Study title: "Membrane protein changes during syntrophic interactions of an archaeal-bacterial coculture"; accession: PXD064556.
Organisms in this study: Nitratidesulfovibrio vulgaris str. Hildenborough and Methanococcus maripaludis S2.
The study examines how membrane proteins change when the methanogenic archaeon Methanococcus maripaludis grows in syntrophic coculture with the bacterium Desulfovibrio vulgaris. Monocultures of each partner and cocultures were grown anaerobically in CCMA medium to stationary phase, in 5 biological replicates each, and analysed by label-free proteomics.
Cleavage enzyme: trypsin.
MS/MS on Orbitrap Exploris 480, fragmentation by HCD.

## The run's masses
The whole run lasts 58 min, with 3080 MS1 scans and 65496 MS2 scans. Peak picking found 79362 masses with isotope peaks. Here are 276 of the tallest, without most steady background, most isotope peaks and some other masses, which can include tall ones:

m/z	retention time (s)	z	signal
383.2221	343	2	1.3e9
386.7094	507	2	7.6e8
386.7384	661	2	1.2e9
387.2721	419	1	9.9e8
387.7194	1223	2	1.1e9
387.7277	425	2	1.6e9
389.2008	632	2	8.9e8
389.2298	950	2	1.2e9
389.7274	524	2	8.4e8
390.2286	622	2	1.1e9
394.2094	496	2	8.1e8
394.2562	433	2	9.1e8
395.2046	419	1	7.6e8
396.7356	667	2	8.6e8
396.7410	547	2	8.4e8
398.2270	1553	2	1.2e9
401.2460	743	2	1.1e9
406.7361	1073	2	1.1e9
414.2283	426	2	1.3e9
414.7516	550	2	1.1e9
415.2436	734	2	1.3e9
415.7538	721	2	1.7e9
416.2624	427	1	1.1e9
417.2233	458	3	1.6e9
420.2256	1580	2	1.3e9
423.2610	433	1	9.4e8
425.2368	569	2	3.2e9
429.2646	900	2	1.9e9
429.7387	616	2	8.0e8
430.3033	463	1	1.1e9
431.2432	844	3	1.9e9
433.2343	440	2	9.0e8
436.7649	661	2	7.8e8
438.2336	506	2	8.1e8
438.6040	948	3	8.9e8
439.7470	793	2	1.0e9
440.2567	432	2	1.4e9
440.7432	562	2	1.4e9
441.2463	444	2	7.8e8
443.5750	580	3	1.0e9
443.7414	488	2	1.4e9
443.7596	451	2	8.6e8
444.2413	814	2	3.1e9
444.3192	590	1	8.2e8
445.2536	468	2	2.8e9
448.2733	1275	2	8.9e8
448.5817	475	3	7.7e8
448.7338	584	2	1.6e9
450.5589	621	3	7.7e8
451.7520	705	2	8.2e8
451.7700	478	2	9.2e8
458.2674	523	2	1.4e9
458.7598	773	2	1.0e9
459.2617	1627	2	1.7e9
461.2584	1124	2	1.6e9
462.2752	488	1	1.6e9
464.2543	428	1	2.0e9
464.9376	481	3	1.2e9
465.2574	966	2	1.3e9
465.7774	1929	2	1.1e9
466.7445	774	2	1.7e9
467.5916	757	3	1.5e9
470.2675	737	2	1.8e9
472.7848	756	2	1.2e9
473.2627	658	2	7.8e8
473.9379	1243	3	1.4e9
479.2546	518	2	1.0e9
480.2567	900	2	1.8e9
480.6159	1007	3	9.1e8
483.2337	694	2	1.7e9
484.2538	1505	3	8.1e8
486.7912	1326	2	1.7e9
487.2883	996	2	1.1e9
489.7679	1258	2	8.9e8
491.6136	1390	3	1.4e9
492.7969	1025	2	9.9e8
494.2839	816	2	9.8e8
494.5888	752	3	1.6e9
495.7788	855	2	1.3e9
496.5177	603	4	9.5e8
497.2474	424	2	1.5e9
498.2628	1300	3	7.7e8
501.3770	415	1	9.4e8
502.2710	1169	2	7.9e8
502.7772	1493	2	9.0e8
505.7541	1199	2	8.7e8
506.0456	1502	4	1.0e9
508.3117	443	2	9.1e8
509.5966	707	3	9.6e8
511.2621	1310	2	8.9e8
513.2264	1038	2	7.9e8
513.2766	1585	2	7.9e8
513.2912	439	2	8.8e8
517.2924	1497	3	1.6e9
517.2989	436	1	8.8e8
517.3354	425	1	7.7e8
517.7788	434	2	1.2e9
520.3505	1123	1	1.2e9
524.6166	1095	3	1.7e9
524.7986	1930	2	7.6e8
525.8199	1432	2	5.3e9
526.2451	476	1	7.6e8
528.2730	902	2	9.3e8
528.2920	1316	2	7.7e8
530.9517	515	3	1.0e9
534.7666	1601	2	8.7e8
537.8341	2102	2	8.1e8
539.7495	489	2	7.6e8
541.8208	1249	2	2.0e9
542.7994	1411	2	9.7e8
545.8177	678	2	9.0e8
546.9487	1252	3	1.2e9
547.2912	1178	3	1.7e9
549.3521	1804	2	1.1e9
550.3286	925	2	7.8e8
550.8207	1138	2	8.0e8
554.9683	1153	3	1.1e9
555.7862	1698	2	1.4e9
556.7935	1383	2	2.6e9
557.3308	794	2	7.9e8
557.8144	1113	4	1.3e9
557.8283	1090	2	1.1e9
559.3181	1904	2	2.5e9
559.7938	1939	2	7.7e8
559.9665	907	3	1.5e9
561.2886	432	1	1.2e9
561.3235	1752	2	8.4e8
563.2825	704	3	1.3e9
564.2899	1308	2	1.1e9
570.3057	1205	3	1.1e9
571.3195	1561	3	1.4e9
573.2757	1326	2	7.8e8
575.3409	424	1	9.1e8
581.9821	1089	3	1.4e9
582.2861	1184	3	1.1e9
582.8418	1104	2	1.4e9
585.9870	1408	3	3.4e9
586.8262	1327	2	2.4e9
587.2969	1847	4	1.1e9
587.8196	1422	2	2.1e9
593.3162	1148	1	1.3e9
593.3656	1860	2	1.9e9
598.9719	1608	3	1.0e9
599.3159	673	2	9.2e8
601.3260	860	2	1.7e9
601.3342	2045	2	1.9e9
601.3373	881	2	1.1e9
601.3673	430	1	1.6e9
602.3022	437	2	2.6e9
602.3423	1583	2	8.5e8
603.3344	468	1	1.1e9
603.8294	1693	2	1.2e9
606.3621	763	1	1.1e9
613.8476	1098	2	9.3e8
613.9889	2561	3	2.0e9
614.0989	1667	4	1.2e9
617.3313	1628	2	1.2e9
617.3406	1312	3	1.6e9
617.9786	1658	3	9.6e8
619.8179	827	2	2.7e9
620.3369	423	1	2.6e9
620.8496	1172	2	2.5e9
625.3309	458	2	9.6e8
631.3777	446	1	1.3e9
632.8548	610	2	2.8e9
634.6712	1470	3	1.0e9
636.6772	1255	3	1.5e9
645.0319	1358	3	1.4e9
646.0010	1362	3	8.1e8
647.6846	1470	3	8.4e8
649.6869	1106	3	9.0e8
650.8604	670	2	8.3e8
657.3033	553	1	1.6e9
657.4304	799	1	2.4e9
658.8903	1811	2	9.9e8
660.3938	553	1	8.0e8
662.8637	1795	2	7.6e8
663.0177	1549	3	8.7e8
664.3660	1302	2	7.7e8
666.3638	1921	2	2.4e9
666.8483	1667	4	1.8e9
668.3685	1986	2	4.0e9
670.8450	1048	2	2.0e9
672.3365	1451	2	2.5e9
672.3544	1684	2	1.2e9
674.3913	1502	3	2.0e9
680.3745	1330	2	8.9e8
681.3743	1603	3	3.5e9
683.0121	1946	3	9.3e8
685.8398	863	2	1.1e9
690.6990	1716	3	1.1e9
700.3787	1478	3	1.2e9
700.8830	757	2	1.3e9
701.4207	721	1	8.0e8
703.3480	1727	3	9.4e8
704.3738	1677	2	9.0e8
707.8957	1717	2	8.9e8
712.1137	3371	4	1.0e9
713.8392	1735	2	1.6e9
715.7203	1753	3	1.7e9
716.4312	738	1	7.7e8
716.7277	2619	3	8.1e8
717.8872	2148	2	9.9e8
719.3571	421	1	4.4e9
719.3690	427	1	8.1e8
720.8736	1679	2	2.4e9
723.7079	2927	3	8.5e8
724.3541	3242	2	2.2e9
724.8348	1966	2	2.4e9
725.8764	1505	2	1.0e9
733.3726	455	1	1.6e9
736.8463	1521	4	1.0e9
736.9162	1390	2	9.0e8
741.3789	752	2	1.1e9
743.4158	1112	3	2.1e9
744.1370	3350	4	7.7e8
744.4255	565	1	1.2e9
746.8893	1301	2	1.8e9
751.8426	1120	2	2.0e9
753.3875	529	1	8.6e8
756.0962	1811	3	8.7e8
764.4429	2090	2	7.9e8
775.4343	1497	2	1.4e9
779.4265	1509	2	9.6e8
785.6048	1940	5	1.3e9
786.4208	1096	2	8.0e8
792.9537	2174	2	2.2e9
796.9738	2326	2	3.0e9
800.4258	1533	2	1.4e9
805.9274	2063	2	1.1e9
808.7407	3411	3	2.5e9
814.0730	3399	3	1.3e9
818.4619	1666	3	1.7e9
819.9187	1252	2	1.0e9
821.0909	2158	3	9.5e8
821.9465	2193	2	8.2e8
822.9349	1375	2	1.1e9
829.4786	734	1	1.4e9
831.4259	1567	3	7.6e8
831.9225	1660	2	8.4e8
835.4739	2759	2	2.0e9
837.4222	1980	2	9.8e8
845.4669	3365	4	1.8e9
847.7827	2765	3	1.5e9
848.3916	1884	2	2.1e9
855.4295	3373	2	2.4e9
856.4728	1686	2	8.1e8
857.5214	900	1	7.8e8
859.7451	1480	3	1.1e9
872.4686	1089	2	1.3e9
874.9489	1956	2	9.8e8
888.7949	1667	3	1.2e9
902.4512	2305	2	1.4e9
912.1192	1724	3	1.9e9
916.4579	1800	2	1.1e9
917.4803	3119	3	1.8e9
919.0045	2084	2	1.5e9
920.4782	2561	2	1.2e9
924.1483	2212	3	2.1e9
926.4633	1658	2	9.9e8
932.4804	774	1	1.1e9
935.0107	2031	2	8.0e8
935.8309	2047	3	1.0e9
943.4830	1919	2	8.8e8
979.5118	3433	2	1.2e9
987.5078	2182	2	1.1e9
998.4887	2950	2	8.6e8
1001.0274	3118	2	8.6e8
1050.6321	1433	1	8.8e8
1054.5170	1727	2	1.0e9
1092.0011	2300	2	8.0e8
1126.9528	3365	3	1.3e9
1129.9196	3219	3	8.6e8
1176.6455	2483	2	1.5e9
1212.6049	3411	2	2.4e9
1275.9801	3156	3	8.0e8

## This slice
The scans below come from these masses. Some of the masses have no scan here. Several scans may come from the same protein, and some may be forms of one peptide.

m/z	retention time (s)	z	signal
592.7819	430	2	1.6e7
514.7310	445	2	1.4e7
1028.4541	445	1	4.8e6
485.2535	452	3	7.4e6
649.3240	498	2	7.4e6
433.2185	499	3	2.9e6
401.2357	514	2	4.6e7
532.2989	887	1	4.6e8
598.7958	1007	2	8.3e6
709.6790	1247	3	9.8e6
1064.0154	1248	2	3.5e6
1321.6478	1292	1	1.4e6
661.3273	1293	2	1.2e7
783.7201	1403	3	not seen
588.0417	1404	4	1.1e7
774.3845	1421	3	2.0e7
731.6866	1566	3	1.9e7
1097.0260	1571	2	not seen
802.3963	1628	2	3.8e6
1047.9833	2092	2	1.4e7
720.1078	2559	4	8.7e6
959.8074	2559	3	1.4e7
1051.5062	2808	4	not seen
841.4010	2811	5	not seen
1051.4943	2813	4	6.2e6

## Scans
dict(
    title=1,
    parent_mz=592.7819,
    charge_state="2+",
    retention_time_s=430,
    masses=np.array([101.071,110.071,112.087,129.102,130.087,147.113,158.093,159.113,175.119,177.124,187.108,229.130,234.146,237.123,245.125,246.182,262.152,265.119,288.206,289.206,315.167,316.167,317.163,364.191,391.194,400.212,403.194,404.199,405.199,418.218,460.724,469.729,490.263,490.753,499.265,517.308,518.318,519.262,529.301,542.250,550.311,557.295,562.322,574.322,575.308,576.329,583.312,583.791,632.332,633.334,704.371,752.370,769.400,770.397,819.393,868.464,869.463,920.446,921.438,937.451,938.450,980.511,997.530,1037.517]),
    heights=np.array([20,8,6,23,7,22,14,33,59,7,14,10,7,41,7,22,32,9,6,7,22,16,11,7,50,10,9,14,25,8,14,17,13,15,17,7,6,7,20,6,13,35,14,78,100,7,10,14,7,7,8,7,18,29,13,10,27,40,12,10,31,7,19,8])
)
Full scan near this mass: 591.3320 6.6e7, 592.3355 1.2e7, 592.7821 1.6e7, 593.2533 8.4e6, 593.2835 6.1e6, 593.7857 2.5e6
Sequence: TYTDNTGEKR
Estimated confidence: confident, 99%
Protein: Replication protein A (rpa, Q6LYF9)
Ions assigned:
175.119: y1
237.123: a2
920.446: y8
158.093: y1-NH3
460.724: y8++
819.393: y7
265.119: b2
704.371: y6
542.250: y9++
112.087: imm. R-NH3

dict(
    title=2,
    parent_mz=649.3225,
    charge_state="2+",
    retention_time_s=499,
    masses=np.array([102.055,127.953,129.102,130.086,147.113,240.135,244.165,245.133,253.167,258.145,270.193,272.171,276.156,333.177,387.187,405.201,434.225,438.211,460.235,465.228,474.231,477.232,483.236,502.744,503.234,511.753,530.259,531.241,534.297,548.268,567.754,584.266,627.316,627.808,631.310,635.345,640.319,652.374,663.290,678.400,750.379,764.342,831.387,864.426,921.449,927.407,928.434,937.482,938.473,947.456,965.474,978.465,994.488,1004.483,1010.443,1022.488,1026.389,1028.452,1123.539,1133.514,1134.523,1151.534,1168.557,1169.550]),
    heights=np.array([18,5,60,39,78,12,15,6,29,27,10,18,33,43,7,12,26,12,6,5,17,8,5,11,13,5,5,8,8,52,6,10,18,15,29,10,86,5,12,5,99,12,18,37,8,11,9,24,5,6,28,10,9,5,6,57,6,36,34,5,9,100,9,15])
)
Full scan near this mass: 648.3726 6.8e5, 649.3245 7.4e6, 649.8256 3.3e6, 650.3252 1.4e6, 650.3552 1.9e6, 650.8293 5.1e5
Sequence: LRTYTDNTGEK
Estimated confidence: confident, 99%
Protein: Replication protein A (rpa, Q6LYF9)
Ions assigned:
1151.534: b10
750.379: b6
640.319: precursor-H2O++
147.113: y1
129.102: y1-H2O
1022.488: b9
548.268: y5
333.177: y3
130.086: y1-NH3
864.426: b7
1028.452: y9
1123.539: a10
276.156: y2
253.167: b2-NH3
965.474: b8
258.145: y2-H2O
434.225: y4
102.055: imm. E
474.231: b8-H2O++
503.234: b9-NH3++
663.290: y6
764.342: y7
502.744: b9-H2O++
927.407: y8
635.345: b5
270.193: b2
584.266: y10-NH3++
531.241: y5-NH3
947.456: b8-H2O
1010.443: y9-H2O
567.754: b10-NH3++
1133.514: b10-H2O
1004.483: b9-H2O
483.236: b8++
530.259: y5-H2O
511.753: b9++

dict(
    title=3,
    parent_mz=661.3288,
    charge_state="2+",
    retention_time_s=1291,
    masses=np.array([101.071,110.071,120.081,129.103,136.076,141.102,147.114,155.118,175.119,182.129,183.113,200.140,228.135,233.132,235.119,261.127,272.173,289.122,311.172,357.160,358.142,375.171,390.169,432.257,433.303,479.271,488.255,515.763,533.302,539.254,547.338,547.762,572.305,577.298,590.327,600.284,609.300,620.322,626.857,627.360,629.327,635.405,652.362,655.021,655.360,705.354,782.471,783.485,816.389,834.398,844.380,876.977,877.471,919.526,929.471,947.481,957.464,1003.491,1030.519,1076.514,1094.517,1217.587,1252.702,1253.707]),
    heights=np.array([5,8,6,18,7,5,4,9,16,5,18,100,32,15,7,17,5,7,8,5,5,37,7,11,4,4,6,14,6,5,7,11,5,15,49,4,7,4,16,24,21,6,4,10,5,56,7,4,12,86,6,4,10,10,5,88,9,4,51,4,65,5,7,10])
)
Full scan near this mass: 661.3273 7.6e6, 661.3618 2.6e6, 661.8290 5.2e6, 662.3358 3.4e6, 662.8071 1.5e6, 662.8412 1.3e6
Sequence: NIM(ox)LEDGTGSIR
Estimated confidence: confident, 99%
Protein: Replication protein A (rpa, Q6LYF9)
Ions assigned:
200.140: a2
947.481: y9
834.398: y8
1094.517: y10
705.354: y7
1030.519: y10-CH4SO
590.327: y6
375.171: b3
228.135: b2
629.327: precursor-CH4SO++
261.127: internal-IM(ox)
175.119: y1
233.132: internal-IM(ox)-CO
515.763: y10-CH4SO++
816.389: y8-H2O
547.762: y10++
432.257: y4
311.172: b3-CH4SO
390.169: internal-M(ox)LE
488.255: b4
533.302: y5
358.142: b3-NH3
929.471: y9-H2O
357.160: b3-H2O
539.254: y10-NH3++
1076.514: y10-H2O

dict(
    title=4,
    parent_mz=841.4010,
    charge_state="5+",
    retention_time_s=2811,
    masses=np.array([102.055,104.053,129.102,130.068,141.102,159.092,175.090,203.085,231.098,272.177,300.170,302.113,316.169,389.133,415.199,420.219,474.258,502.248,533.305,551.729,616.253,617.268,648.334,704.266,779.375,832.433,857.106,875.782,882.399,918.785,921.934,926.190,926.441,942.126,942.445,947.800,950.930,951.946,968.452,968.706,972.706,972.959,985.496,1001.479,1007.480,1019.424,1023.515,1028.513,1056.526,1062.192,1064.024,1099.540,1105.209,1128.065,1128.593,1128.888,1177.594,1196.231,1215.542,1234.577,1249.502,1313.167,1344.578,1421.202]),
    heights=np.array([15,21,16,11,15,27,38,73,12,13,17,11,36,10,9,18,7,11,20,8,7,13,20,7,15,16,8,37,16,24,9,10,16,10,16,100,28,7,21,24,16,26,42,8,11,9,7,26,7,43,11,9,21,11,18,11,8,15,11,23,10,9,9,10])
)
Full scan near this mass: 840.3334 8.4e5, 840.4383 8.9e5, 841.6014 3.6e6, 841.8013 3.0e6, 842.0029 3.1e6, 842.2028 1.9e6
Sequence: MALWDSDAETEISEGDVVKLIHGYAKESGEYMDLSTGR
Estimated confidence: possible, 50%
Lower-ranked matches: MALWDSDAETEISEGDVVKIIHGYAKESGEYMDLSTGR, possible, 50%
These differ only by I and L, which have the same mass.
Protein: Replication protein A (rpa, Q6LYF9)
Ions assigned for the leading candidate:
947.800: y26+++
203.085: b2
1062.192: y29+++
985.496: y27+++
175.090: a2
875.782: y24+++
316.169: b3
950.930: y17++
159.092: imm. W
1028.513: y28+++
918.785: y25+++
1234.577: y34+++
104.053: imm. M
1105.209: y30+++
648.334: y6
533.305: y5
420.219: y4
300.170: internal-LW
882.399: y16++
942.445: y8
102.055: imm. E
779.375: y7
1196.231: y33+++
272.177: internal-LW-CO
617.268: b5
231.098: internal-ET
302.113: internal-WD
1215.542: y11
1064.024: y19++
1128.065: y20++
1128.888: y31+++
1007.480: y18++
502.248: b4
1421.202: y26++
389.133: internal-DSDA
1249.502: b11
1313.167: y24++
1019.424: b9
415.199: internal-LWD
1344.578: y12
1177.594: y21++
474.258: a4

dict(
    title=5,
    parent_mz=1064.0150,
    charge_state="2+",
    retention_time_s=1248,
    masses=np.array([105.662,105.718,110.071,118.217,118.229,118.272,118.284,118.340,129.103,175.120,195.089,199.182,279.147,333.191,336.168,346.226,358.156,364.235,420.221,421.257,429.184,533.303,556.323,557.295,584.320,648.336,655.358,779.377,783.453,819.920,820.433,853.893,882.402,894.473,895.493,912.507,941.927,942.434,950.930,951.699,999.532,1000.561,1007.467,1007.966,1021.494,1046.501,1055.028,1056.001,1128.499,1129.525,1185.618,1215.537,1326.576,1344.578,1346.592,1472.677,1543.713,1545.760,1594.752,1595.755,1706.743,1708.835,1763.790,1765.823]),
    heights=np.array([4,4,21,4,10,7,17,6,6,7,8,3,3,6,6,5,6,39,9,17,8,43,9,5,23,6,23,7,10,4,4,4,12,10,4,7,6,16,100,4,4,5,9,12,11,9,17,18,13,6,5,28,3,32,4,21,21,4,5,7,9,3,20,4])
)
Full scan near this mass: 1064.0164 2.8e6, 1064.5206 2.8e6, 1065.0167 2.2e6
Sequence: LIHGYAKESGEYMDLSTGR
Estimated confidence: possible, 50%
Lower-ranked matches: IIHGYAKESGEYMDLSTGR, possible, 50%
These differ only by I and L, which have the same mass.
Protein: Replication protein A (rpa, Q6LYF9)
Ions assigned for the leading candidate:
950.930: y17++
533.303: y5
364.235: b3
1344.578: y12
1215.537: y11
655.358: b6
584.320: b5
1472.677: y13
1543.713: y14
110.071: imm. H
1763.790: y16
421.257: b4
942.434: y8
1128.499: y10
882.402: y16++
1007.966: y18++ isotope
783.453: b7
894.473: b8-H2O
420.221: y4
1007.467: y18++
556.323: a5
195.089: internal-HG
175.120: y1
912.507: b8
779.377: y7
941.927: y17-H2O++
333.191: y3
648.336: y6
346.226: b3-H2O
999.532: b9
853.893: y15++
1326.576: y12-H2O
199.182: a2

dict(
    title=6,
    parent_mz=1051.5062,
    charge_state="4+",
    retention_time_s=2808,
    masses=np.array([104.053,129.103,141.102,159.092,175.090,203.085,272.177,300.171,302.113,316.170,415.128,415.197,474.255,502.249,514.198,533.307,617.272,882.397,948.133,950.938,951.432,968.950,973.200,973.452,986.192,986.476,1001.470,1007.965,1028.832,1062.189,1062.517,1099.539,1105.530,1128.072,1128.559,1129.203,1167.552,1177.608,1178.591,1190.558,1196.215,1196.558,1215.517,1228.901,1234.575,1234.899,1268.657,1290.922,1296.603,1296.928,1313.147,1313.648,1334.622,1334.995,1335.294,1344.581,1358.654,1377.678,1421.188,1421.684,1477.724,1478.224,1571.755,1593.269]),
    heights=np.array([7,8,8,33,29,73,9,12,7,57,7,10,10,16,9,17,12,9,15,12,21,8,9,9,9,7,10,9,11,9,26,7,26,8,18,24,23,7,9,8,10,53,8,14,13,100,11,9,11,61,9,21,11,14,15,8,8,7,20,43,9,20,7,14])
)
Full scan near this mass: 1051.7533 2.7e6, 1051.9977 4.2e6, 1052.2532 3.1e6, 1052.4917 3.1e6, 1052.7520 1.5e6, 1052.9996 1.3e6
Sequence: MALWDSDAETEISEGDVVKLIHGYAKESGEYMDLSTGR
Estimated confidence: possible, 45%
Lower-ranked matches: MALWDSDAETEISEGDVVKIIHGYAKESGEYMDLSTGR, possible, 45%
These differ only by I and L, which have the same mass.
Protein: Replication protein A (rpa, Q6LYF9)
Ions assigned for the leading candidate:
203.085: b2
316.170: b3
1421.684: b26-NH3++
159.092: imm. W
175.090: a2
1062.517: y29+++ isotope
1313.648: y24++ isotope
951.432: y17++ isotope
1478.224: y27++ isotope
1421.188: y26++
533.307: y5
502.249: b4
1234.575: y34+++
617.272: b5
950.938: y17++
1296.603: y35+++
415.197: internal-LWD
474.255: a4
1196.215: y33+++
1290.922: b35+++
882.397: y16++
1477.724: y27++
1313.147: y24++
1062.189: y29+++
1128.072: y20++
1215.517: y11
1344.581: y12
1377.678: y25++
104.053: imm. M
1177.608: y21++

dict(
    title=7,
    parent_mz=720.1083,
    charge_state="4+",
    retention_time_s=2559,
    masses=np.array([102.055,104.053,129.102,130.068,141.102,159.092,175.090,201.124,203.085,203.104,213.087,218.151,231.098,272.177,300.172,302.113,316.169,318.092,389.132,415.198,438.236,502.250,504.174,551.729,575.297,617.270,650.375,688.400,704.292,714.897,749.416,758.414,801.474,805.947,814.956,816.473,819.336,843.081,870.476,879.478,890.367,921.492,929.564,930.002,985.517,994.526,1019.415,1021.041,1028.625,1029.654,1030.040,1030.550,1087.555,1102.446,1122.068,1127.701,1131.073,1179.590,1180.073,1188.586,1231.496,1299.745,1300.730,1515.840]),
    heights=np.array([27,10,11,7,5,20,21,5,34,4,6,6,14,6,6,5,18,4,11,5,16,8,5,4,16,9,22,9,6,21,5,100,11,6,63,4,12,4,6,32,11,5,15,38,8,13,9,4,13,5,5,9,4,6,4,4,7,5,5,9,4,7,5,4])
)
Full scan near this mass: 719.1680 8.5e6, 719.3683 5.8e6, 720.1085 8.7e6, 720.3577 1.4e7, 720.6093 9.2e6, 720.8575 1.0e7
Sequence: MALWDSDAETEISEGDVVKLIHGYAK
Estimated confidence: possible, 50%
Lower-ranked matches: MALWDSDAETEISEGDVVKIIHGYAK, possible, 50%
These differ only by I and L, which have the same mass.
Protein: Replication protein A (rpa, Q6LYF9)
Ions assigned for the leading candidate:
758.414: y14++
814.956: y15++
930.002: y17++
203.085: b2
879.478: y16++
102.055: imm. E
650.375: y12++
714.897: y13++
175.090: a2
159.092: imm. W
316.169: b3
575.297: y5
438.236: y4
929.564: y8
231.098: internal-ET
994.526: y18++
1028.625: y9
819.336: b7
389.132: internal-DSDA
129.102: y1-H2O
890.367: b8
104.053: imm. M
617.270: b5
1019.415: b9
1188.586: y22++
1030.550: y19++ isotope
502.250: b4
985.517: y18-H2O++
1131.073: y21++
1299.745: y12
1102.446: b10-H2O
213.087: internal-ET-H2O
300.172: internal-LW
870.476: y16-H2O++
805.947: y15-H2O++
218.151: y2
272.177: internal-LW-CO
504.174: internal-WDSD
302.113: internal-WD
749.416: y14-H2O++
1180.073: y22-NH3++
1030.040: y19++
201.124: y2-NH3
921.492: y17-NH3++
415.198: internal-LWD
1179.590: y22-H2O++
1087.555: y20++
203.104: internal-ET-CO
1231.496: b11-H2O
318.092: internal-DSD
1127.701: y10
1021.041: y19-H2O++
1122.068: y21-H2O++

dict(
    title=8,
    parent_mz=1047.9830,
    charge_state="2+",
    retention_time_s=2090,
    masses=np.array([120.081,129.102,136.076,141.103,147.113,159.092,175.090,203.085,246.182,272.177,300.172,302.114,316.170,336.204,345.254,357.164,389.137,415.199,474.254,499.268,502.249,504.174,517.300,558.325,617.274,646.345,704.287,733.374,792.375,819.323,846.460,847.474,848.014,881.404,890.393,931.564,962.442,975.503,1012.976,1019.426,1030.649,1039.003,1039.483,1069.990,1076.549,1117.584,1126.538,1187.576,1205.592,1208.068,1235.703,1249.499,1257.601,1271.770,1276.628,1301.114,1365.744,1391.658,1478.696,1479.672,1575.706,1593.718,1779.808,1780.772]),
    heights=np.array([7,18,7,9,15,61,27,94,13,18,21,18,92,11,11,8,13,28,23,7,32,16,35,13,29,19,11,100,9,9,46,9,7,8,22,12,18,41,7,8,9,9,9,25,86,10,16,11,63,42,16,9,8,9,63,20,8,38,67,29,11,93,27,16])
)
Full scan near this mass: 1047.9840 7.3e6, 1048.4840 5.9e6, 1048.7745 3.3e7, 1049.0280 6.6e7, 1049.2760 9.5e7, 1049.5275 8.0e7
Sequence: MALWDSDAETEISEGDVVK
Estimated confidence: confident, 99%
Protein: Replication protein A (rpa, Q6LYF9)
Ions assigned:
733.374: y7
203.085: b2
1593.718: y15
316.170: b3
1076.549: y10
1478.696: y14
1205.592: y11
1276.628: y12
159.092: imm. W
846.460: y8
975.503: y9
1391.658: y13
517.300: y5
502.249: b4
617.274: b5
415.199: internal-LWD
175.090: a2
1779.808: y16
474.254: a4
300.172: internal-LW
646.345: y6
129.102: y1-H2O
302.114: internal-WD
272.177: internal-LW-CO
504.174: internal-WDSD
147.113: y1
246.182: y2
1187.576: y11-H2O
345.254: y3
1575.706: y15-H2O
1249.499: b11
881.404: y16-H2O++

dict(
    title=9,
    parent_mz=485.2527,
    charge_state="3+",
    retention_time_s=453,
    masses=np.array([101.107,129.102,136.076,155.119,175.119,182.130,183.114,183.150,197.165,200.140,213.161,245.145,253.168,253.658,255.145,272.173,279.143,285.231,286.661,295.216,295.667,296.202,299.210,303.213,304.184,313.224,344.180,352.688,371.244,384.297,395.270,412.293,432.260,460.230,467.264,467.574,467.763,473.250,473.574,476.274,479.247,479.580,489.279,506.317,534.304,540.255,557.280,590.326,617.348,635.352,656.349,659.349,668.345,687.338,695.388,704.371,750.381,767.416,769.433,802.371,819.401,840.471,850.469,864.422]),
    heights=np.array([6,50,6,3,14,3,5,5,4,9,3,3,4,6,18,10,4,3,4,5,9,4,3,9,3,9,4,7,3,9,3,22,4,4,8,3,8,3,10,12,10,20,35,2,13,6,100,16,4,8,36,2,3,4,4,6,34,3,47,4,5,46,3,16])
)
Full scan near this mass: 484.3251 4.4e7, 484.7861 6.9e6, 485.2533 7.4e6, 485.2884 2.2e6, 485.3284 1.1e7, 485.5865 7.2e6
Relative to scan 2, this peptide measures about 156.11 Da heavier. Recurring here: that scan's b5, b6 and b7. Shifted by that mass: scan 2's y1 to 303.213 (y2 here), y2 to 432.260 (y3 here), y3 to 489.279 (y4 here), y4 to 590.326 (y5 here), y5 to 704.371 (y6 here).
Sequence: LRTYTDNTGEKR
Estimated confidence: confident, 99%
Protein: Replication protein A (rpa, Q6LYF9)
Ions assigned:
489.279: y4
750.381: b6
479.580: precursor-NH3+++
590.326: y5
864.422: b7
175.119: y1
534.304: b4
479.247: precursor-H2O+++
303.213: y2
295.667: y5++
635.352: b5
352.688: y6++
704.371: y6
101.107: imm. K
136.076: imm. Y
819.401: y7
802.371: y7-NH3
687.338: y6-NH3
286.661: y5-H2O++
253.168: b2-NH3
432.260: y3
344.180: y6-NH3++
617.348: b5-H2O
371.244: b3
245.145: y4++
Another precursor seems to contribute: KAIVPNNGR, 2+, precursor 484.79. Ions: b2 200.140, b3 313.224, b4 412.293, y4 460.230, y5 557.280, y6 656.349, y7 769.433, y8 840.471

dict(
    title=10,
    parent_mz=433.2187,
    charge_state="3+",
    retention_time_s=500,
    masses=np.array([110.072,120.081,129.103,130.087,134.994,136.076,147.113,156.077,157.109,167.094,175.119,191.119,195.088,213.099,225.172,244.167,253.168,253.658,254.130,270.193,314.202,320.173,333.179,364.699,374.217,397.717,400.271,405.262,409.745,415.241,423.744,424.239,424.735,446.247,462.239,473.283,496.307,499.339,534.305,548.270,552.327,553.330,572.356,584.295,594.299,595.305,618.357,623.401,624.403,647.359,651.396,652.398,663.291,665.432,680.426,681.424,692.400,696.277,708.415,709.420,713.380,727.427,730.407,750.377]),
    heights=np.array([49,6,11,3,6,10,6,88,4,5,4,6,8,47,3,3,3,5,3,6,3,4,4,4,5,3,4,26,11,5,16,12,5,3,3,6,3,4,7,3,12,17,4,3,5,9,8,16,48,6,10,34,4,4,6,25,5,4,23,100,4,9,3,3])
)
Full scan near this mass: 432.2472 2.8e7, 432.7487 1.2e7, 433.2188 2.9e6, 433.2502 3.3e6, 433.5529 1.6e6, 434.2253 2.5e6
The same neutral mass as scan 2, at another charge and at about the same time. Shared peaks include that scan's b2, b6, y1, y3, y5 and y6.
Sequence: LRTYTDNTGEK
Estimated confidence: probable, 90%
Protein: Replication protein A (rpa, Q6LYF9)
Ions assigned:
129.103: y1-H2O
136.076: imm. Y
534.305: b4
270.193: b2
147.113: y1
167.094: y3++
663.291: y6
333.179: y3
130.087: y1-NH3
750.377: b6
548.270: y5
253.168: b2-NH3

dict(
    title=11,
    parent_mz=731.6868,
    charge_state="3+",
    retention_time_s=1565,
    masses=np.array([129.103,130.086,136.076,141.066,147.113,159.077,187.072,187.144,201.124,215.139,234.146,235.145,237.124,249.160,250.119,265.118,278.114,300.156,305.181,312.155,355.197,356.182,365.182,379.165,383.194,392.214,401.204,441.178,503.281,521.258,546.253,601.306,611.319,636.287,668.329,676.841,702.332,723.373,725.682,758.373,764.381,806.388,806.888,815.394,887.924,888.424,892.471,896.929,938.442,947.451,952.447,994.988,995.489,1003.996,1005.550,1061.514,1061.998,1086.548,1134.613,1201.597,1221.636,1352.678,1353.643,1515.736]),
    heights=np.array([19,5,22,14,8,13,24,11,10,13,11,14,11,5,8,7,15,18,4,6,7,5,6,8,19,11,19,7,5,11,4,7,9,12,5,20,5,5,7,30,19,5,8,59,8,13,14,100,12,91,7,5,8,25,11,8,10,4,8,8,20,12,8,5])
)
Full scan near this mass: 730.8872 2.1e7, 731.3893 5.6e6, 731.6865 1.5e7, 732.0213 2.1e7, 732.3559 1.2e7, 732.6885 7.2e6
Sequence: ADLTYNYMSELKKDESASK
Estimated confidence: confident, 99%
Protein: Replication protein A (rpa, Q6LYF9)
Ions assigned:
896.929: y15++
947.451: y16++
815.394: y14++
758.373: y13++
1003.996: y17++
187.072: b2
136.076: imm. Y
1221.636: y11
676.841: y12++
401.204: b4
129.103: y1-H2O
764.381: y7
383.194: b4-H2O
300.156: b3
278.114: internal-YN
892.471: y8
888.424: y15-H2O++ isotope
159.077: a2
215.139: internal-LT
636.287: y6
938.442: y16-H2O++
1352.678: y12
237.124: internal-TY-CO
187.144: internal-LT-CO
521.258: y5
1005.550: y9
234.146: y2
392.214: y4
611.319: y11++
147.113: y1
250.119: internal-YN-CO
806.888: y14-NH3++
1134.613: y10
1061.514: y18++
379.165: internal-TYN
887.924: y15-H2O++
995.489: y17-NH3++
265.118: internal-TY
441.178: internal-YNY
725.682: precursor-H2O+++
668.329: y12-NH3++
994.988: y17-H2O++
806.388: y14-H2O++
130.086: y1-NH3
1515.736: y13
503.281: y9++
305.181: y3
546.253: b5-H2O

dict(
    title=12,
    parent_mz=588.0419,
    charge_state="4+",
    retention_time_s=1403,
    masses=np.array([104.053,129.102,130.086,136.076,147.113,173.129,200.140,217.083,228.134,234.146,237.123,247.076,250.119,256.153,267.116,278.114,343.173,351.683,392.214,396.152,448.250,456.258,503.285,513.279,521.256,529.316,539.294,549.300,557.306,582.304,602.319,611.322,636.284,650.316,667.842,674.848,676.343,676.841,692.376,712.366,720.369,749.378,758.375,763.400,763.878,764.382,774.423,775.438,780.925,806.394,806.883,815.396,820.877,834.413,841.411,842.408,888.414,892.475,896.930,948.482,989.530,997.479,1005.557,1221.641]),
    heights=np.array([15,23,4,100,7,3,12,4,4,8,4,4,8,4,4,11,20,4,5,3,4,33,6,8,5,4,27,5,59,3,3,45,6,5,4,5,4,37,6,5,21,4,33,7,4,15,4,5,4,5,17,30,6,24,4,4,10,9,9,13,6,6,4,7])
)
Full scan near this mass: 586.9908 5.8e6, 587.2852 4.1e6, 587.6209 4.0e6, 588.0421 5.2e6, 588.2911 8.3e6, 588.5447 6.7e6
Against scan 11, this peptide measures about 156.10 Da heavier. The peaks in common include scan 11's y9, y9++, y11, y11++, y12++, y13++, y14++ and y15++. Moved by the same mass: that scan's b2 to 343.173 (b3 here), b3 to 456.258 (b4 here), b4 to 557.306 (b5 here).
Sequence: RADLTYNYMSELKKDESASK
Estimated confidence: confident, 99%
Protein: Replication protein A (rpa, Q6LYF9)
Ions assigned:
136.076: imm. Y
557.306: b5
611.322: y11++
676.841: y12++
758.375: y13++
456.258: b4
815.396: y14++
539.294: b5-H2O
834.413: b7
129.102: y1-H2O
720.369: b6
343.173: b3
806.883: y14-NH3++
764.382: y7
104.053: imm. M
278.114: internal-YN
888.414: y15-NH3++
896.930: y15++
892.475: y8
234.146: y2
250.119: internal-YN-CO
147.113: y1
1221.641: y11
636.284: y6
503.285: y9++
997.479: b8
692.376: a6
392.214: y4
521.256: y5
806.394: y14-H2O++
1005.557: y9
130.086: y1-NH3
351.683: b6-H2O++
749.378: y13-H2O++
217.083: internal-SE
667.842: y12-H2O++
602.319: y11-H2O++

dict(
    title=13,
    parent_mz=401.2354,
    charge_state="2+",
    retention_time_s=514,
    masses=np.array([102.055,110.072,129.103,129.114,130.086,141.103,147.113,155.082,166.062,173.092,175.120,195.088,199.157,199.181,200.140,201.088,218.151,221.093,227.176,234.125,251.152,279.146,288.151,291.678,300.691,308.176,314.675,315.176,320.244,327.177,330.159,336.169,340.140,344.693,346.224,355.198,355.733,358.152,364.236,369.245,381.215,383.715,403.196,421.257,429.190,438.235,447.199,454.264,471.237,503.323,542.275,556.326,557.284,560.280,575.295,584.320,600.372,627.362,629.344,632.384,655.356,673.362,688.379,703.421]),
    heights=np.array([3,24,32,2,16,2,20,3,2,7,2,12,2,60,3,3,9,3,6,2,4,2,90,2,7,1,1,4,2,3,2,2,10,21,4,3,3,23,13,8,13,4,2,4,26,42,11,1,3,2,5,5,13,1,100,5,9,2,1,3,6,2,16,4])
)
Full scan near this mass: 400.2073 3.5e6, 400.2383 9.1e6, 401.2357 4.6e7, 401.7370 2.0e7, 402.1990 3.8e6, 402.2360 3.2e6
Sequence: LIHGYAK
Estimated confidence: possible, 50%
Lower-ranked matches: IIHGYAK, possible, 50%
These differ only by I and L, which have the same mass.
Protein: Replication protein A (rpa, Q6LYF9)
Ions assigned for the leading candidate:
575.295: y5
288.151: y5++
199.181: a2
438.235: y4
129.103: y1-H2O
429.190: internal-HGYA
110.072: imm. H
358.152: internal-HGY
344.693: y6++
147.113: y1
130.086: y1-NH3
688.379: y6
364.236: b3
381.215: y3
195.088: internal-HG
218.151: y2
227.176: b2
655.356: b6
584.320: b5
556.326: a5
346.224: b3-H2O
251.152: internal-IH
421.257: b4
200.140: y2-H2O
221.093: internal-GY
471.237: internal-IHGY
627.362: a6

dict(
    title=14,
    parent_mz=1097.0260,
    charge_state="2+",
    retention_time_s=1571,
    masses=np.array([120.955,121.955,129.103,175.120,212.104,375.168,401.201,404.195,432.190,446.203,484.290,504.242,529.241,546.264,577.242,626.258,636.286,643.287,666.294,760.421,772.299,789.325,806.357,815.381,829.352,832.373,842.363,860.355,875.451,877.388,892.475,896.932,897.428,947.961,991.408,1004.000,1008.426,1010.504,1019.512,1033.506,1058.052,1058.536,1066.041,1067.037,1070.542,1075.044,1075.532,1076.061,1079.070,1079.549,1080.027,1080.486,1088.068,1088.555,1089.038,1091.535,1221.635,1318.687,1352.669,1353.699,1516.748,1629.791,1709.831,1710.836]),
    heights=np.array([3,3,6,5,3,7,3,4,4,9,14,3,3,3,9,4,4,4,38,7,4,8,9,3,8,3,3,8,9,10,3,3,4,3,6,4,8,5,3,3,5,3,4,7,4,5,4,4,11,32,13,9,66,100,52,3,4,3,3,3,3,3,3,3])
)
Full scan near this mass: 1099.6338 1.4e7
Same neutral mass as scan 11, in a different charge state and at about the same time. Shared peaks include scan 11's b4, y6, y8, y11, y12, y14++, y15++ and y17++.
Sequence: ADLTYNYMSELKKDESASK
Estimated confidence: probable, 90%
Protein: Replication protein A (rpa, Q6LYF9)
Ions assigned:
875.451: y8-NH3
129.103: y1-H2O
897.428: y15++ isotope
1004.000: y17++
1221.635: y11
636.286: y6
815.381: y14++
896.932: y15++
1352.669: y12
546.264: b5-H2O
401.201: b4
892.475: y8
1629.791: y14

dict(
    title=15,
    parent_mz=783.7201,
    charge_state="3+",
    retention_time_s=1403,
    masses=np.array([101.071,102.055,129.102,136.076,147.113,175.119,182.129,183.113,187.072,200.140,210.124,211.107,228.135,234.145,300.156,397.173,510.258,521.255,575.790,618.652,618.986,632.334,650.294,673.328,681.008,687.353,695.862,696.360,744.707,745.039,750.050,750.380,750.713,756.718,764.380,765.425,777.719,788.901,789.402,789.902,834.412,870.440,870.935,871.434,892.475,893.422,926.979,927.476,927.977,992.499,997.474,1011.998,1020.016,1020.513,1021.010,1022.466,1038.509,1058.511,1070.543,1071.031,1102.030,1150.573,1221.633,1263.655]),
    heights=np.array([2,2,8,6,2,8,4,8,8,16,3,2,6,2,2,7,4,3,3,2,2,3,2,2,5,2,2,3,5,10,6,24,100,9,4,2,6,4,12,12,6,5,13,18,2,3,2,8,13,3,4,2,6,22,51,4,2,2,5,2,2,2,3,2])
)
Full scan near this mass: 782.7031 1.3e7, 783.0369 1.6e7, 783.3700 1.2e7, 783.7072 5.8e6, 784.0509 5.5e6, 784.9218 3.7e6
The same neutral mass as scan 12, in a different charge state and at about the same time. Recurring here: that scan's b7, b8, y1, y2, y5, y7, y8 and y11.
Sequence: RADLTYNYMSELKKDESASK
Estimated confidence: probable, 90%
Protein: Replication protein A (rpa, Q6LYF9)
Ions assigned:
129.102: y1-H2O
777.719: precursor-H2O+++
136.076: imm. Y
834.412: b7
997.474: b8
764.380: y7
1221.633: y11
521.255: y5
147.113: y1
892.475: y8
102.055: imm. E
1102.030: b19++
1058.511: b18++
234.145: y2

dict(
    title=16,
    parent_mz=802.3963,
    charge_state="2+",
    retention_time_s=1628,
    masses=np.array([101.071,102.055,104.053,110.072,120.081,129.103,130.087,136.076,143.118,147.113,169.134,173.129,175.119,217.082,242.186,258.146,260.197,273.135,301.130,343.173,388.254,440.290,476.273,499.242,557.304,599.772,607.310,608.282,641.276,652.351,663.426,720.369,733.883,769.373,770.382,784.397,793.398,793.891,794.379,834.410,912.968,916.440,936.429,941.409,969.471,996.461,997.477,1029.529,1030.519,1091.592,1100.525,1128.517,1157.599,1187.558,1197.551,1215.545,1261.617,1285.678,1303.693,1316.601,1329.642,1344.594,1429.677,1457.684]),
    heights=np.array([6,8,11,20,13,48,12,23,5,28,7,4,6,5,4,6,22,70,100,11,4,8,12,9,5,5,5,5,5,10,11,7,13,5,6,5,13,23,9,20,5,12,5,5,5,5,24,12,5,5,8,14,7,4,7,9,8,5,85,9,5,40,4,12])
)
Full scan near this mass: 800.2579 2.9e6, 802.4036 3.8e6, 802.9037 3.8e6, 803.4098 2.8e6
Relative to scan 15, this peptide measures about 745.36 Da lighter. The peaks in common include that scan's b7, b8 and y1. Shifted by that mass: that scan's y11 to 476.273 (y4 here).
Sequence: RADLTYNYMSELK
Estimated confidence: confident, 99%
Protein: Replication protein A (rpa, Q6LYF9)
Ions assigned:
129.103: y1-H2O
1344.594: b11
147.113: y1
997.477: b8
136.076: imm. Y
260.197: y2
834.410: b7
1128.517: b9
793.398: precursor-H2O++
130.087: y1-NH3
1457.684: b12
476.273: y4
343.173: b3
104.053: imm. M
499.242: b8++
1215.545: b10
1316.601: a11
1100.525: a9
102.055: imm. E
1261.617: y10
720.369: b6
770.382: y6
557.304: b5
608.282: b10++
607.310: y5
599.772: b10-NH3++
242.186: y2-H2O
1187.558: a10
1429.677: y12-H2O

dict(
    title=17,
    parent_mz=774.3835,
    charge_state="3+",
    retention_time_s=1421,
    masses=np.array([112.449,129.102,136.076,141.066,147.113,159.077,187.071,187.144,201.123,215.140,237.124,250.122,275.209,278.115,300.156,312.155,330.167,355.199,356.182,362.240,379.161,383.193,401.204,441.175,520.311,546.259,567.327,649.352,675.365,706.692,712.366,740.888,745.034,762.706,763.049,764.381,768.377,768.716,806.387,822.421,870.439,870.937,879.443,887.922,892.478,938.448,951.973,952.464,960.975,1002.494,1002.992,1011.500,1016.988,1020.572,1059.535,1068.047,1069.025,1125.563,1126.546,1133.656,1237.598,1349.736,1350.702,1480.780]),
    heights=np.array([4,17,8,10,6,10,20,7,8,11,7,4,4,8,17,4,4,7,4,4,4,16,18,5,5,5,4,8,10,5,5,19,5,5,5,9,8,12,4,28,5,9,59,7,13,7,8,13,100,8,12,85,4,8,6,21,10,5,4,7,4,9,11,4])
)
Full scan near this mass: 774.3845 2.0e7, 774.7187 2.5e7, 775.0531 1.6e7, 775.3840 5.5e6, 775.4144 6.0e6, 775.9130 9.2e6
Relative to scan 11, the neutral mass is about 128.09 Da heavier. Shared peaks include scan 11's b2, b3, b4 and y1. Moved by the same mass: scan 11's y2 to 362.240 (y3 here), y4 to 520.311 (y5 here), y5 to 649.352 (y6 here), y6 to 764.381 (y7 here), y7 to 892.478 (y8 here).
Sequence: ADLTYNYMSELKKDESASKK
Estimated confidence: confident, 99%
Protein: Replication protein A (rpa, Q6LYF9)
Ions assigned:
960.975: y16++
1011.500: y17++
879.443: y15++
822.421: y14++
1068.047: y18++
187.071: b2
740.888: y13++
401.204: b4
129.102: y1-H2O
300.156: b3
383.193: b4-H2O
952.464: y16-NH3++
892.478: y8
1002.992: y17-NH3++
768.716: precursor-NH3+++
215.140: internal-LT
159.077: a2
675.365: y12++
764.381: y7
1349.736: y12
870.937: y15-NH3++
136.076: imm. Y
1002.494: y17-H2O++
1020.572: y9
278.115: internal-YN
649.352: y6
951.973: y16-H2O++
768.377: precursor-H2O+++
187.144: internal-LT-CO
1133.656: y10
147.113: y1
1059.535: y18-NH3++
1125.563: y19++
546.259: b5-H2O
870.439: y15-H2O++
520.311: y5
712.366: y18+++
441.175: internal-YNY
330.167: internal-DLT
1480.780: y13
312.155: internal-DLT-H2O
567.327: y10++
362.240: y3
379.161: internal-TYN
250.122: internal-YN-CO
275.209: y2

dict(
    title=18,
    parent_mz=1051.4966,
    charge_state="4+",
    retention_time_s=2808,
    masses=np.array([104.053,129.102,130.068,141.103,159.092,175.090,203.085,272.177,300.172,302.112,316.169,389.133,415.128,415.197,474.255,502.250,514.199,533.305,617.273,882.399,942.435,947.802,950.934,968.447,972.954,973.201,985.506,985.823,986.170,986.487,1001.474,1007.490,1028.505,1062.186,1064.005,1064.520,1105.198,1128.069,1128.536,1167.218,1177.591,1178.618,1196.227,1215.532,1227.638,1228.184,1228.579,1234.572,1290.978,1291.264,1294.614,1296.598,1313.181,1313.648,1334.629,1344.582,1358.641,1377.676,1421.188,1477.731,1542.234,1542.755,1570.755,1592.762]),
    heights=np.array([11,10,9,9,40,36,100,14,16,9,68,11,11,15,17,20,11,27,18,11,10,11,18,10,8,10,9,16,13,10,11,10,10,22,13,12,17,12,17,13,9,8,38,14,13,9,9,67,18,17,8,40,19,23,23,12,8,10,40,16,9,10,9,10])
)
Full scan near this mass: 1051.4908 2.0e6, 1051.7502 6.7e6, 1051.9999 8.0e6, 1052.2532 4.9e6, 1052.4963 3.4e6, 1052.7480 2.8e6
Sequence: MALWDSDAETEISEGDVVKLIHGYAKESGEYMDLSTGR
Estimated confidence: possible, 50%
Lower-ranked matches: MALWDSDAETEISEGDVVKIIHGYAKESGEYMDLSTGR, possible, 50%
These differ only by I and L, which have the same mass.
Protein: Replication protein A (rpa, Q6LYF9)
Ions assigned for the leading candidate:
203.085: b2
316.169: b3
1234.572: y34+++
1296.598: y35+++
159.092: imm. W
1421.188: y26++
1196.227: y33+++
175.090: a2
533.305: y5
1062.186: y29+++
502.250: b4
617.273: b5
950.934: y17++
474.255: a4
1105.198: y30+++
1477.731: y27++
300.172: internal-LW
415.197: internal-LWD
272.177: internal-LW-CO
1215.532: y11
1167.218: y32+++
1064.005: y19++
1128.069: y20++
1344.582: y12
947.802: y26+++
104.053: imm. M
882.399: y16++
389.133: internal-DSDA
942.435: y8
1007.490: y18++
1028.505: y28+++
1377.676: y25++
1592.762: y29++
1542.234: y28++
985.506: y27+++
302.112: internal-WD
1177.591: y21++

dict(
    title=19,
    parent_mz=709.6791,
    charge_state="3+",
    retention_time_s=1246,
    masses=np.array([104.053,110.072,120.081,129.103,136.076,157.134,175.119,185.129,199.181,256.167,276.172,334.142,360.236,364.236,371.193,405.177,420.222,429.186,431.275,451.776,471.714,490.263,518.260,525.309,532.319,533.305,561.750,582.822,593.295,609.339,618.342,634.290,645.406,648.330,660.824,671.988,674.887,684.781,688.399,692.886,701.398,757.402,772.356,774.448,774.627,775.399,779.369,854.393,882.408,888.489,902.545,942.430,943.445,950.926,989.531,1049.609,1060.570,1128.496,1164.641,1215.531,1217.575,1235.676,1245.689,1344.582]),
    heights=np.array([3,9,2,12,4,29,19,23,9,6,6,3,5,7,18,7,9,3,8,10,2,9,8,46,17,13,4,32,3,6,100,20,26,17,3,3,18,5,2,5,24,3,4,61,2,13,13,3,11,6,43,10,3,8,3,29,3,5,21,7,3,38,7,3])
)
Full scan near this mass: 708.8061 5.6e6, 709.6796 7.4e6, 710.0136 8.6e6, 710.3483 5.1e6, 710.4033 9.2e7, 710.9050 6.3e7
Sequence: LIHGYAKESGEYMDLSTGR
Estimated confidence: possible, 50%
Lower-ranked matches: IIHGYAKESGEYMDLSTGR, possible, 50%
These differ only by I and L, which have the same mass.
Protein: Replication protein A (rpa, Q6LYF9)
Ions assigned for the leading candidate:
634.290: y17+++
175.119: y1
648.330: y6
533.305: y5
779.369: y7
882.408: y16++
942.430: y8
199.181: a2
110.072: imm. H
420.222: y4
950.926: y17++
364.236: b3
1215.531: y11
1128.496: y10
136.076: imm. Y
772.356: y14++
1344.582: y12
593.295: b11++
854.393: b15++
104.053: imm. M
471.714: y8++
Another precursor seems to contribute: AIADFKELTAGKR, 2+, precursor 710.40. Ions: b2 185.129, b3 256.167, y3 360.236, b4 371.193, y4 431.275, b5 518.260, y5 532.319, y6 645.406, y7 774.448, b7 775.399, y8 902.545, b9 989.531, y9 1049.609, b10 1060.570, y10 1164.641, y11 1235.676, b12 1245.689

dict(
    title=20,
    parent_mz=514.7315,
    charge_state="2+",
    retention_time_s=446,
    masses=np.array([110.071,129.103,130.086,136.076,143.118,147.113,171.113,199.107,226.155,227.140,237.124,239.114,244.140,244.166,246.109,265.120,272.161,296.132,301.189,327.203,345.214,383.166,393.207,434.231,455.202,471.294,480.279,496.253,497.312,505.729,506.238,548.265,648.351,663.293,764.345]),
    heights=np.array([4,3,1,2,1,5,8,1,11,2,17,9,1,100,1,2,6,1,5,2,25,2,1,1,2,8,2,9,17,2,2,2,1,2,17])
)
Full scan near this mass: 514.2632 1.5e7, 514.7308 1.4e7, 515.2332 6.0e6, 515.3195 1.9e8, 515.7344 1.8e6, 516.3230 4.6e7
Compared with scan 1, the neutral mass is about 156.10 Da lighter. Shared peaks include scan 1's b2. Moved by the same mass: that scan's y6 to 548.265 (y5 here), y7 to 663.293 (y6 here), y8 to 764.345 (y7 here).
Sequence: TYTDNTGEK
Estimated confidence: confident, 99%
Protein: Replication protein A (rpa, Q6LYF9)
Ions assigned:
764.345: y7
237.124: a2
147.113: y1
129.103: y1-H2O
136.076: imm. Y
663.293: y6
548.265: y5
265.120: b2
455.202: y8-H2O++
505.729: precursor-H2O++
130.086: y1-NH3
434.231: y4

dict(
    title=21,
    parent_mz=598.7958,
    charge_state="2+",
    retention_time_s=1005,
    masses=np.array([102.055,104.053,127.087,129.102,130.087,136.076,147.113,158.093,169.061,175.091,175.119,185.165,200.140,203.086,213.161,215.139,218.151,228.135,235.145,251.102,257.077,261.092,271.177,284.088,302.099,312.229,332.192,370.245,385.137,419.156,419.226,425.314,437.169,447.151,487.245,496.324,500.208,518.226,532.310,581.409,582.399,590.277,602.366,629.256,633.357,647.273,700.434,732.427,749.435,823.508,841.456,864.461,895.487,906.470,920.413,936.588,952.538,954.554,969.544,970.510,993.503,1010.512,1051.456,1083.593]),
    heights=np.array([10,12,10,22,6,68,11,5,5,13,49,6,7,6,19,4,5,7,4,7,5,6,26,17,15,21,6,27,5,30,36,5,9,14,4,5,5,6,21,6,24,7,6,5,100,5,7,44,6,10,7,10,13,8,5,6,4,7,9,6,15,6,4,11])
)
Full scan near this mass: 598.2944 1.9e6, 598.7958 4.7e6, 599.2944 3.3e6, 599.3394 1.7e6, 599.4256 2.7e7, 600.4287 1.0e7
Sequence: EGDYVTISNAK
Estimated confidence: confident, 99%
Protein: Replication protein A (rpa, Q6LYF9)
Ions assigned:
633.357: y6
136.076: imm. Y
732.427: y7
419.226: y4
129.102: y1-H2O
532.310: y5
284.088: b3-H2O
302.099: b3
447.151: b4-H2O
895.487: y8
147.113: y1
102.055: a1
590.277: precursor-NH3++
200.140: y2-H2O
1010.512: y9
332.192: y3
130.087: y1-NH3
169.061: b2-H2O
218.151: y2
647.273: b6-H2O
215.139: internal-TI

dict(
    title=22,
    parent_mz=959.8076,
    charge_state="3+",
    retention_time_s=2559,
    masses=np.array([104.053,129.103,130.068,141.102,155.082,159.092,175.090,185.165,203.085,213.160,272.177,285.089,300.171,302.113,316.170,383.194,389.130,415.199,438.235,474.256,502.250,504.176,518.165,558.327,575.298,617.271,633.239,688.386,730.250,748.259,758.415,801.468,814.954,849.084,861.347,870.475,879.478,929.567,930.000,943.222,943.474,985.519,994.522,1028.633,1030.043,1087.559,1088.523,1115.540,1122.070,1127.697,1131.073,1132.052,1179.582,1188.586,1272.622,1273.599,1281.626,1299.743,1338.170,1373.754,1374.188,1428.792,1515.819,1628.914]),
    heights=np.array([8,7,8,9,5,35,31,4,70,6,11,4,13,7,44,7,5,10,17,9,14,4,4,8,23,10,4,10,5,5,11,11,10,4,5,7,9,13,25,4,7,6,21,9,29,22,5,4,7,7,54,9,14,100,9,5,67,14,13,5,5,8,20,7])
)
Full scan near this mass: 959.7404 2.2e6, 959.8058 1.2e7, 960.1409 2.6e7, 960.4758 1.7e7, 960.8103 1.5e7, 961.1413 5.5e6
Sequence: MALWDSDAETEISEGDVVKLIHGYAK
Estimated confidence: possible, 50%
Lower-ranked matches: MALWDSDAETEISEGDVVKIIHGYAK, possible, 50%
These differ only by I and L, which have the same mass.
Protein: Replication protein A (rpa, Q6LYF9)
Ions assigned for the leading candidate:
1188.586: y22++
203.085: b2
1281.626: y23++
1131.073: y21++
316.170: b3
159.092: imm. W
175.090: a2
1030.043: y19++
930.000: y17++
575.298: y5
1087.559: y20++
994.522: y18++
1515.819: y14
438.235: y4
1299.743: y12
502.250: b4
1179.582: y22-H2O++
300.171: internal-LW
929.567: y8
1338.170: y24++
801.468: y7
758.415: y14++
272.177: internal-LW-CO
688.386: y6
814.954: y15++
617.271: b5
415.199: internal-LWD
1272.622: y23-H2O++
1028.633: y9
879.478: y16++
474.256: a4
104.053: imm. M
1428.792: y13
870.475: y16-H2O++
129.103: y1-H2O
1127.697: y10
302.113: internal-WD
1122.070: y21-H2O++
1628.914: y15
985.519: y18-H2O++
389.130: internal-DSDA
504.176: internal-WDSD

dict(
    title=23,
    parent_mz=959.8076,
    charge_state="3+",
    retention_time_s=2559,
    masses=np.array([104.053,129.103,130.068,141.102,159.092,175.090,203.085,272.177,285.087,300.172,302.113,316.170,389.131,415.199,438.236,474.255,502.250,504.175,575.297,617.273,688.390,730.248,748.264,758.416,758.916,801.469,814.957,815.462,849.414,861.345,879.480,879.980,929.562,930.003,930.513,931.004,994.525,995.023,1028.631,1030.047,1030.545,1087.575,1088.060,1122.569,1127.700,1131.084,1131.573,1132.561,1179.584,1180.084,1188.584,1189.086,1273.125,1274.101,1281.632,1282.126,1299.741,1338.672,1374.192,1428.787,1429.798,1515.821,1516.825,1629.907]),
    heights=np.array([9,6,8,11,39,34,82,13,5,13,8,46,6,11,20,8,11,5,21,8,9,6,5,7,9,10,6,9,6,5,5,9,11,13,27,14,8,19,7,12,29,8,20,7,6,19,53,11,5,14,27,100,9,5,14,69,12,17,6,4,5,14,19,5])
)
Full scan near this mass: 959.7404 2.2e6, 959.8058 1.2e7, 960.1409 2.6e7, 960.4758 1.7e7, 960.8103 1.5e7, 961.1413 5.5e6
Sequence: MALWDSDAETEISEGDVVKLIHGYAK
Estimated confidence: possible, 50%
Lower-ranked matches: MALWDSDAETEISEGDVVKIIHGYAK, possible, 50%
These differ only by I and L, which have the same mass.
Protein: Replication protein A (rpa, Q6LYF9)
Ions assigned for the leading candidate:
203.085: b2
316.170: b3
159.092: imm. W
175.090: a2
1188.584: y22++
575.297: y5
438.236: y4
1131.084: y21++
995.023: y18++ isotope
1516.825: y14 isotope
1281.632: y23++
1515.821: y14
1180.084: y22-NH3++
930.003: y17++
272.177: internal-LW-CO
300.172: internal-LW
1299.741: y12
1030.047: y19++
502.250: b4
929.562: y8
415.199: internal-LWD
801.469: y7
758.916: y14++ isotope
104.053: imm. M
879.980: y16++ isotope
815.462: y15++ isotope
1273.125: y23-NH3++
474.255: a4
994.525: y18++
302.113: internal-WD
617.273: b5
1122.569: y21-NH3++
758.416: y14++
1028.631: y9
814.957: y15++
389.131: internal-DSDA
1127.700: y10
129.103: y1-H2O
1429.798: y13 isotope
879.480: y16++
1179.584: y22-H2O++
504.175: internal-WDSD
1428.787: y13

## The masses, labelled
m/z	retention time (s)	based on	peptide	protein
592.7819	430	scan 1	TYTDNTGEKR	rpa
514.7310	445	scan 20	TYTDNTGEK	rpa
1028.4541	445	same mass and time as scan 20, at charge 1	TYTDNTGEK	rpa
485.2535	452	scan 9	LRTYTDNTGEKR	rpa
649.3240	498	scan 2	LRTYTDNTGEK	rpa
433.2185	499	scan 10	LRTYTDNTGEK	rpa
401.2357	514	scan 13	LIHGYAK (I or L uncertain)	rpa
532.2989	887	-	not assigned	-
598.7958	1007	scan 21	EGDYVTISNAK	rpa
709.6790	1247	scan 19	LIHGYAKESGEYMDLSTGR (I or L uncertain)	rpa
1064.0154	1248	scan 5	LIHGYAKESGEYMDLSTGR (I or L uncertain)	rpa
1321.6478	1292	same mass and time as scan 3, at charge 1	NIM(ox)LEDGTGSIR	rpa
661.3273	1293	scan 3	NIM(ox)LEDGTGSIR	rpa
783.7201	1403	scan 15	RADLTYNYMSELKKDESASK	rpa
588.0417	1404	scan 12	RADLTYNYMSELKKDESASK	rpa
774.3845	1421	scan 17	ADLTYNYMSELKKDESASKK	rpa
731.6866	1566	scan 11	ADLTYNYMSELKKDESASK	rpa
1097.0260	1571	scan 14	ADLTYNYMSELKKDESASK	rpa
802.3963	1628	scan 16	RADLTYNYMSELK	rpa
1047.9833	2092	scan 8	MALWDSDAETEISEGDVVK	rpa
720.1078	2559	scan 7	MALWDSDAETEISEGDVVKLIHGYAK (I or L uncertain)	rpa
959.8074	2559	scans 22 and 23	MALWDSDAETEISEGDVVKLIHGYAK (I or L uncertain)	rpa
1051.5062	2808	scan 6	MALWDSDAETEISEGDVVKLIHGYAKESGEYMDLSTGR (I or L uncertain)	rpa
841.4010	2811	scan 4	MALWDSDAETEISEGDVVKLIHGYAKESGEYMDLSTGR (I or L uncertain)	rpa
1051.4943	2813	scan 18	MALWDSDAETEISEGDVVKLIHGYAKESGEYMDLSTGR (I or L uncertain)	rpa

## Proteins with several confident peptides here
- Scans 1, 2, 3, 4, 5, 6, 7, 8, 9, 10, 11, 12, 13, 14, 15, 16, 17, 18, 19, 20, 21, 22 and 23: 15 peptides of Replication protein A (rpa, Q6LYF9). These scans cover residues 343-385 and 433-482 of its 642 residues.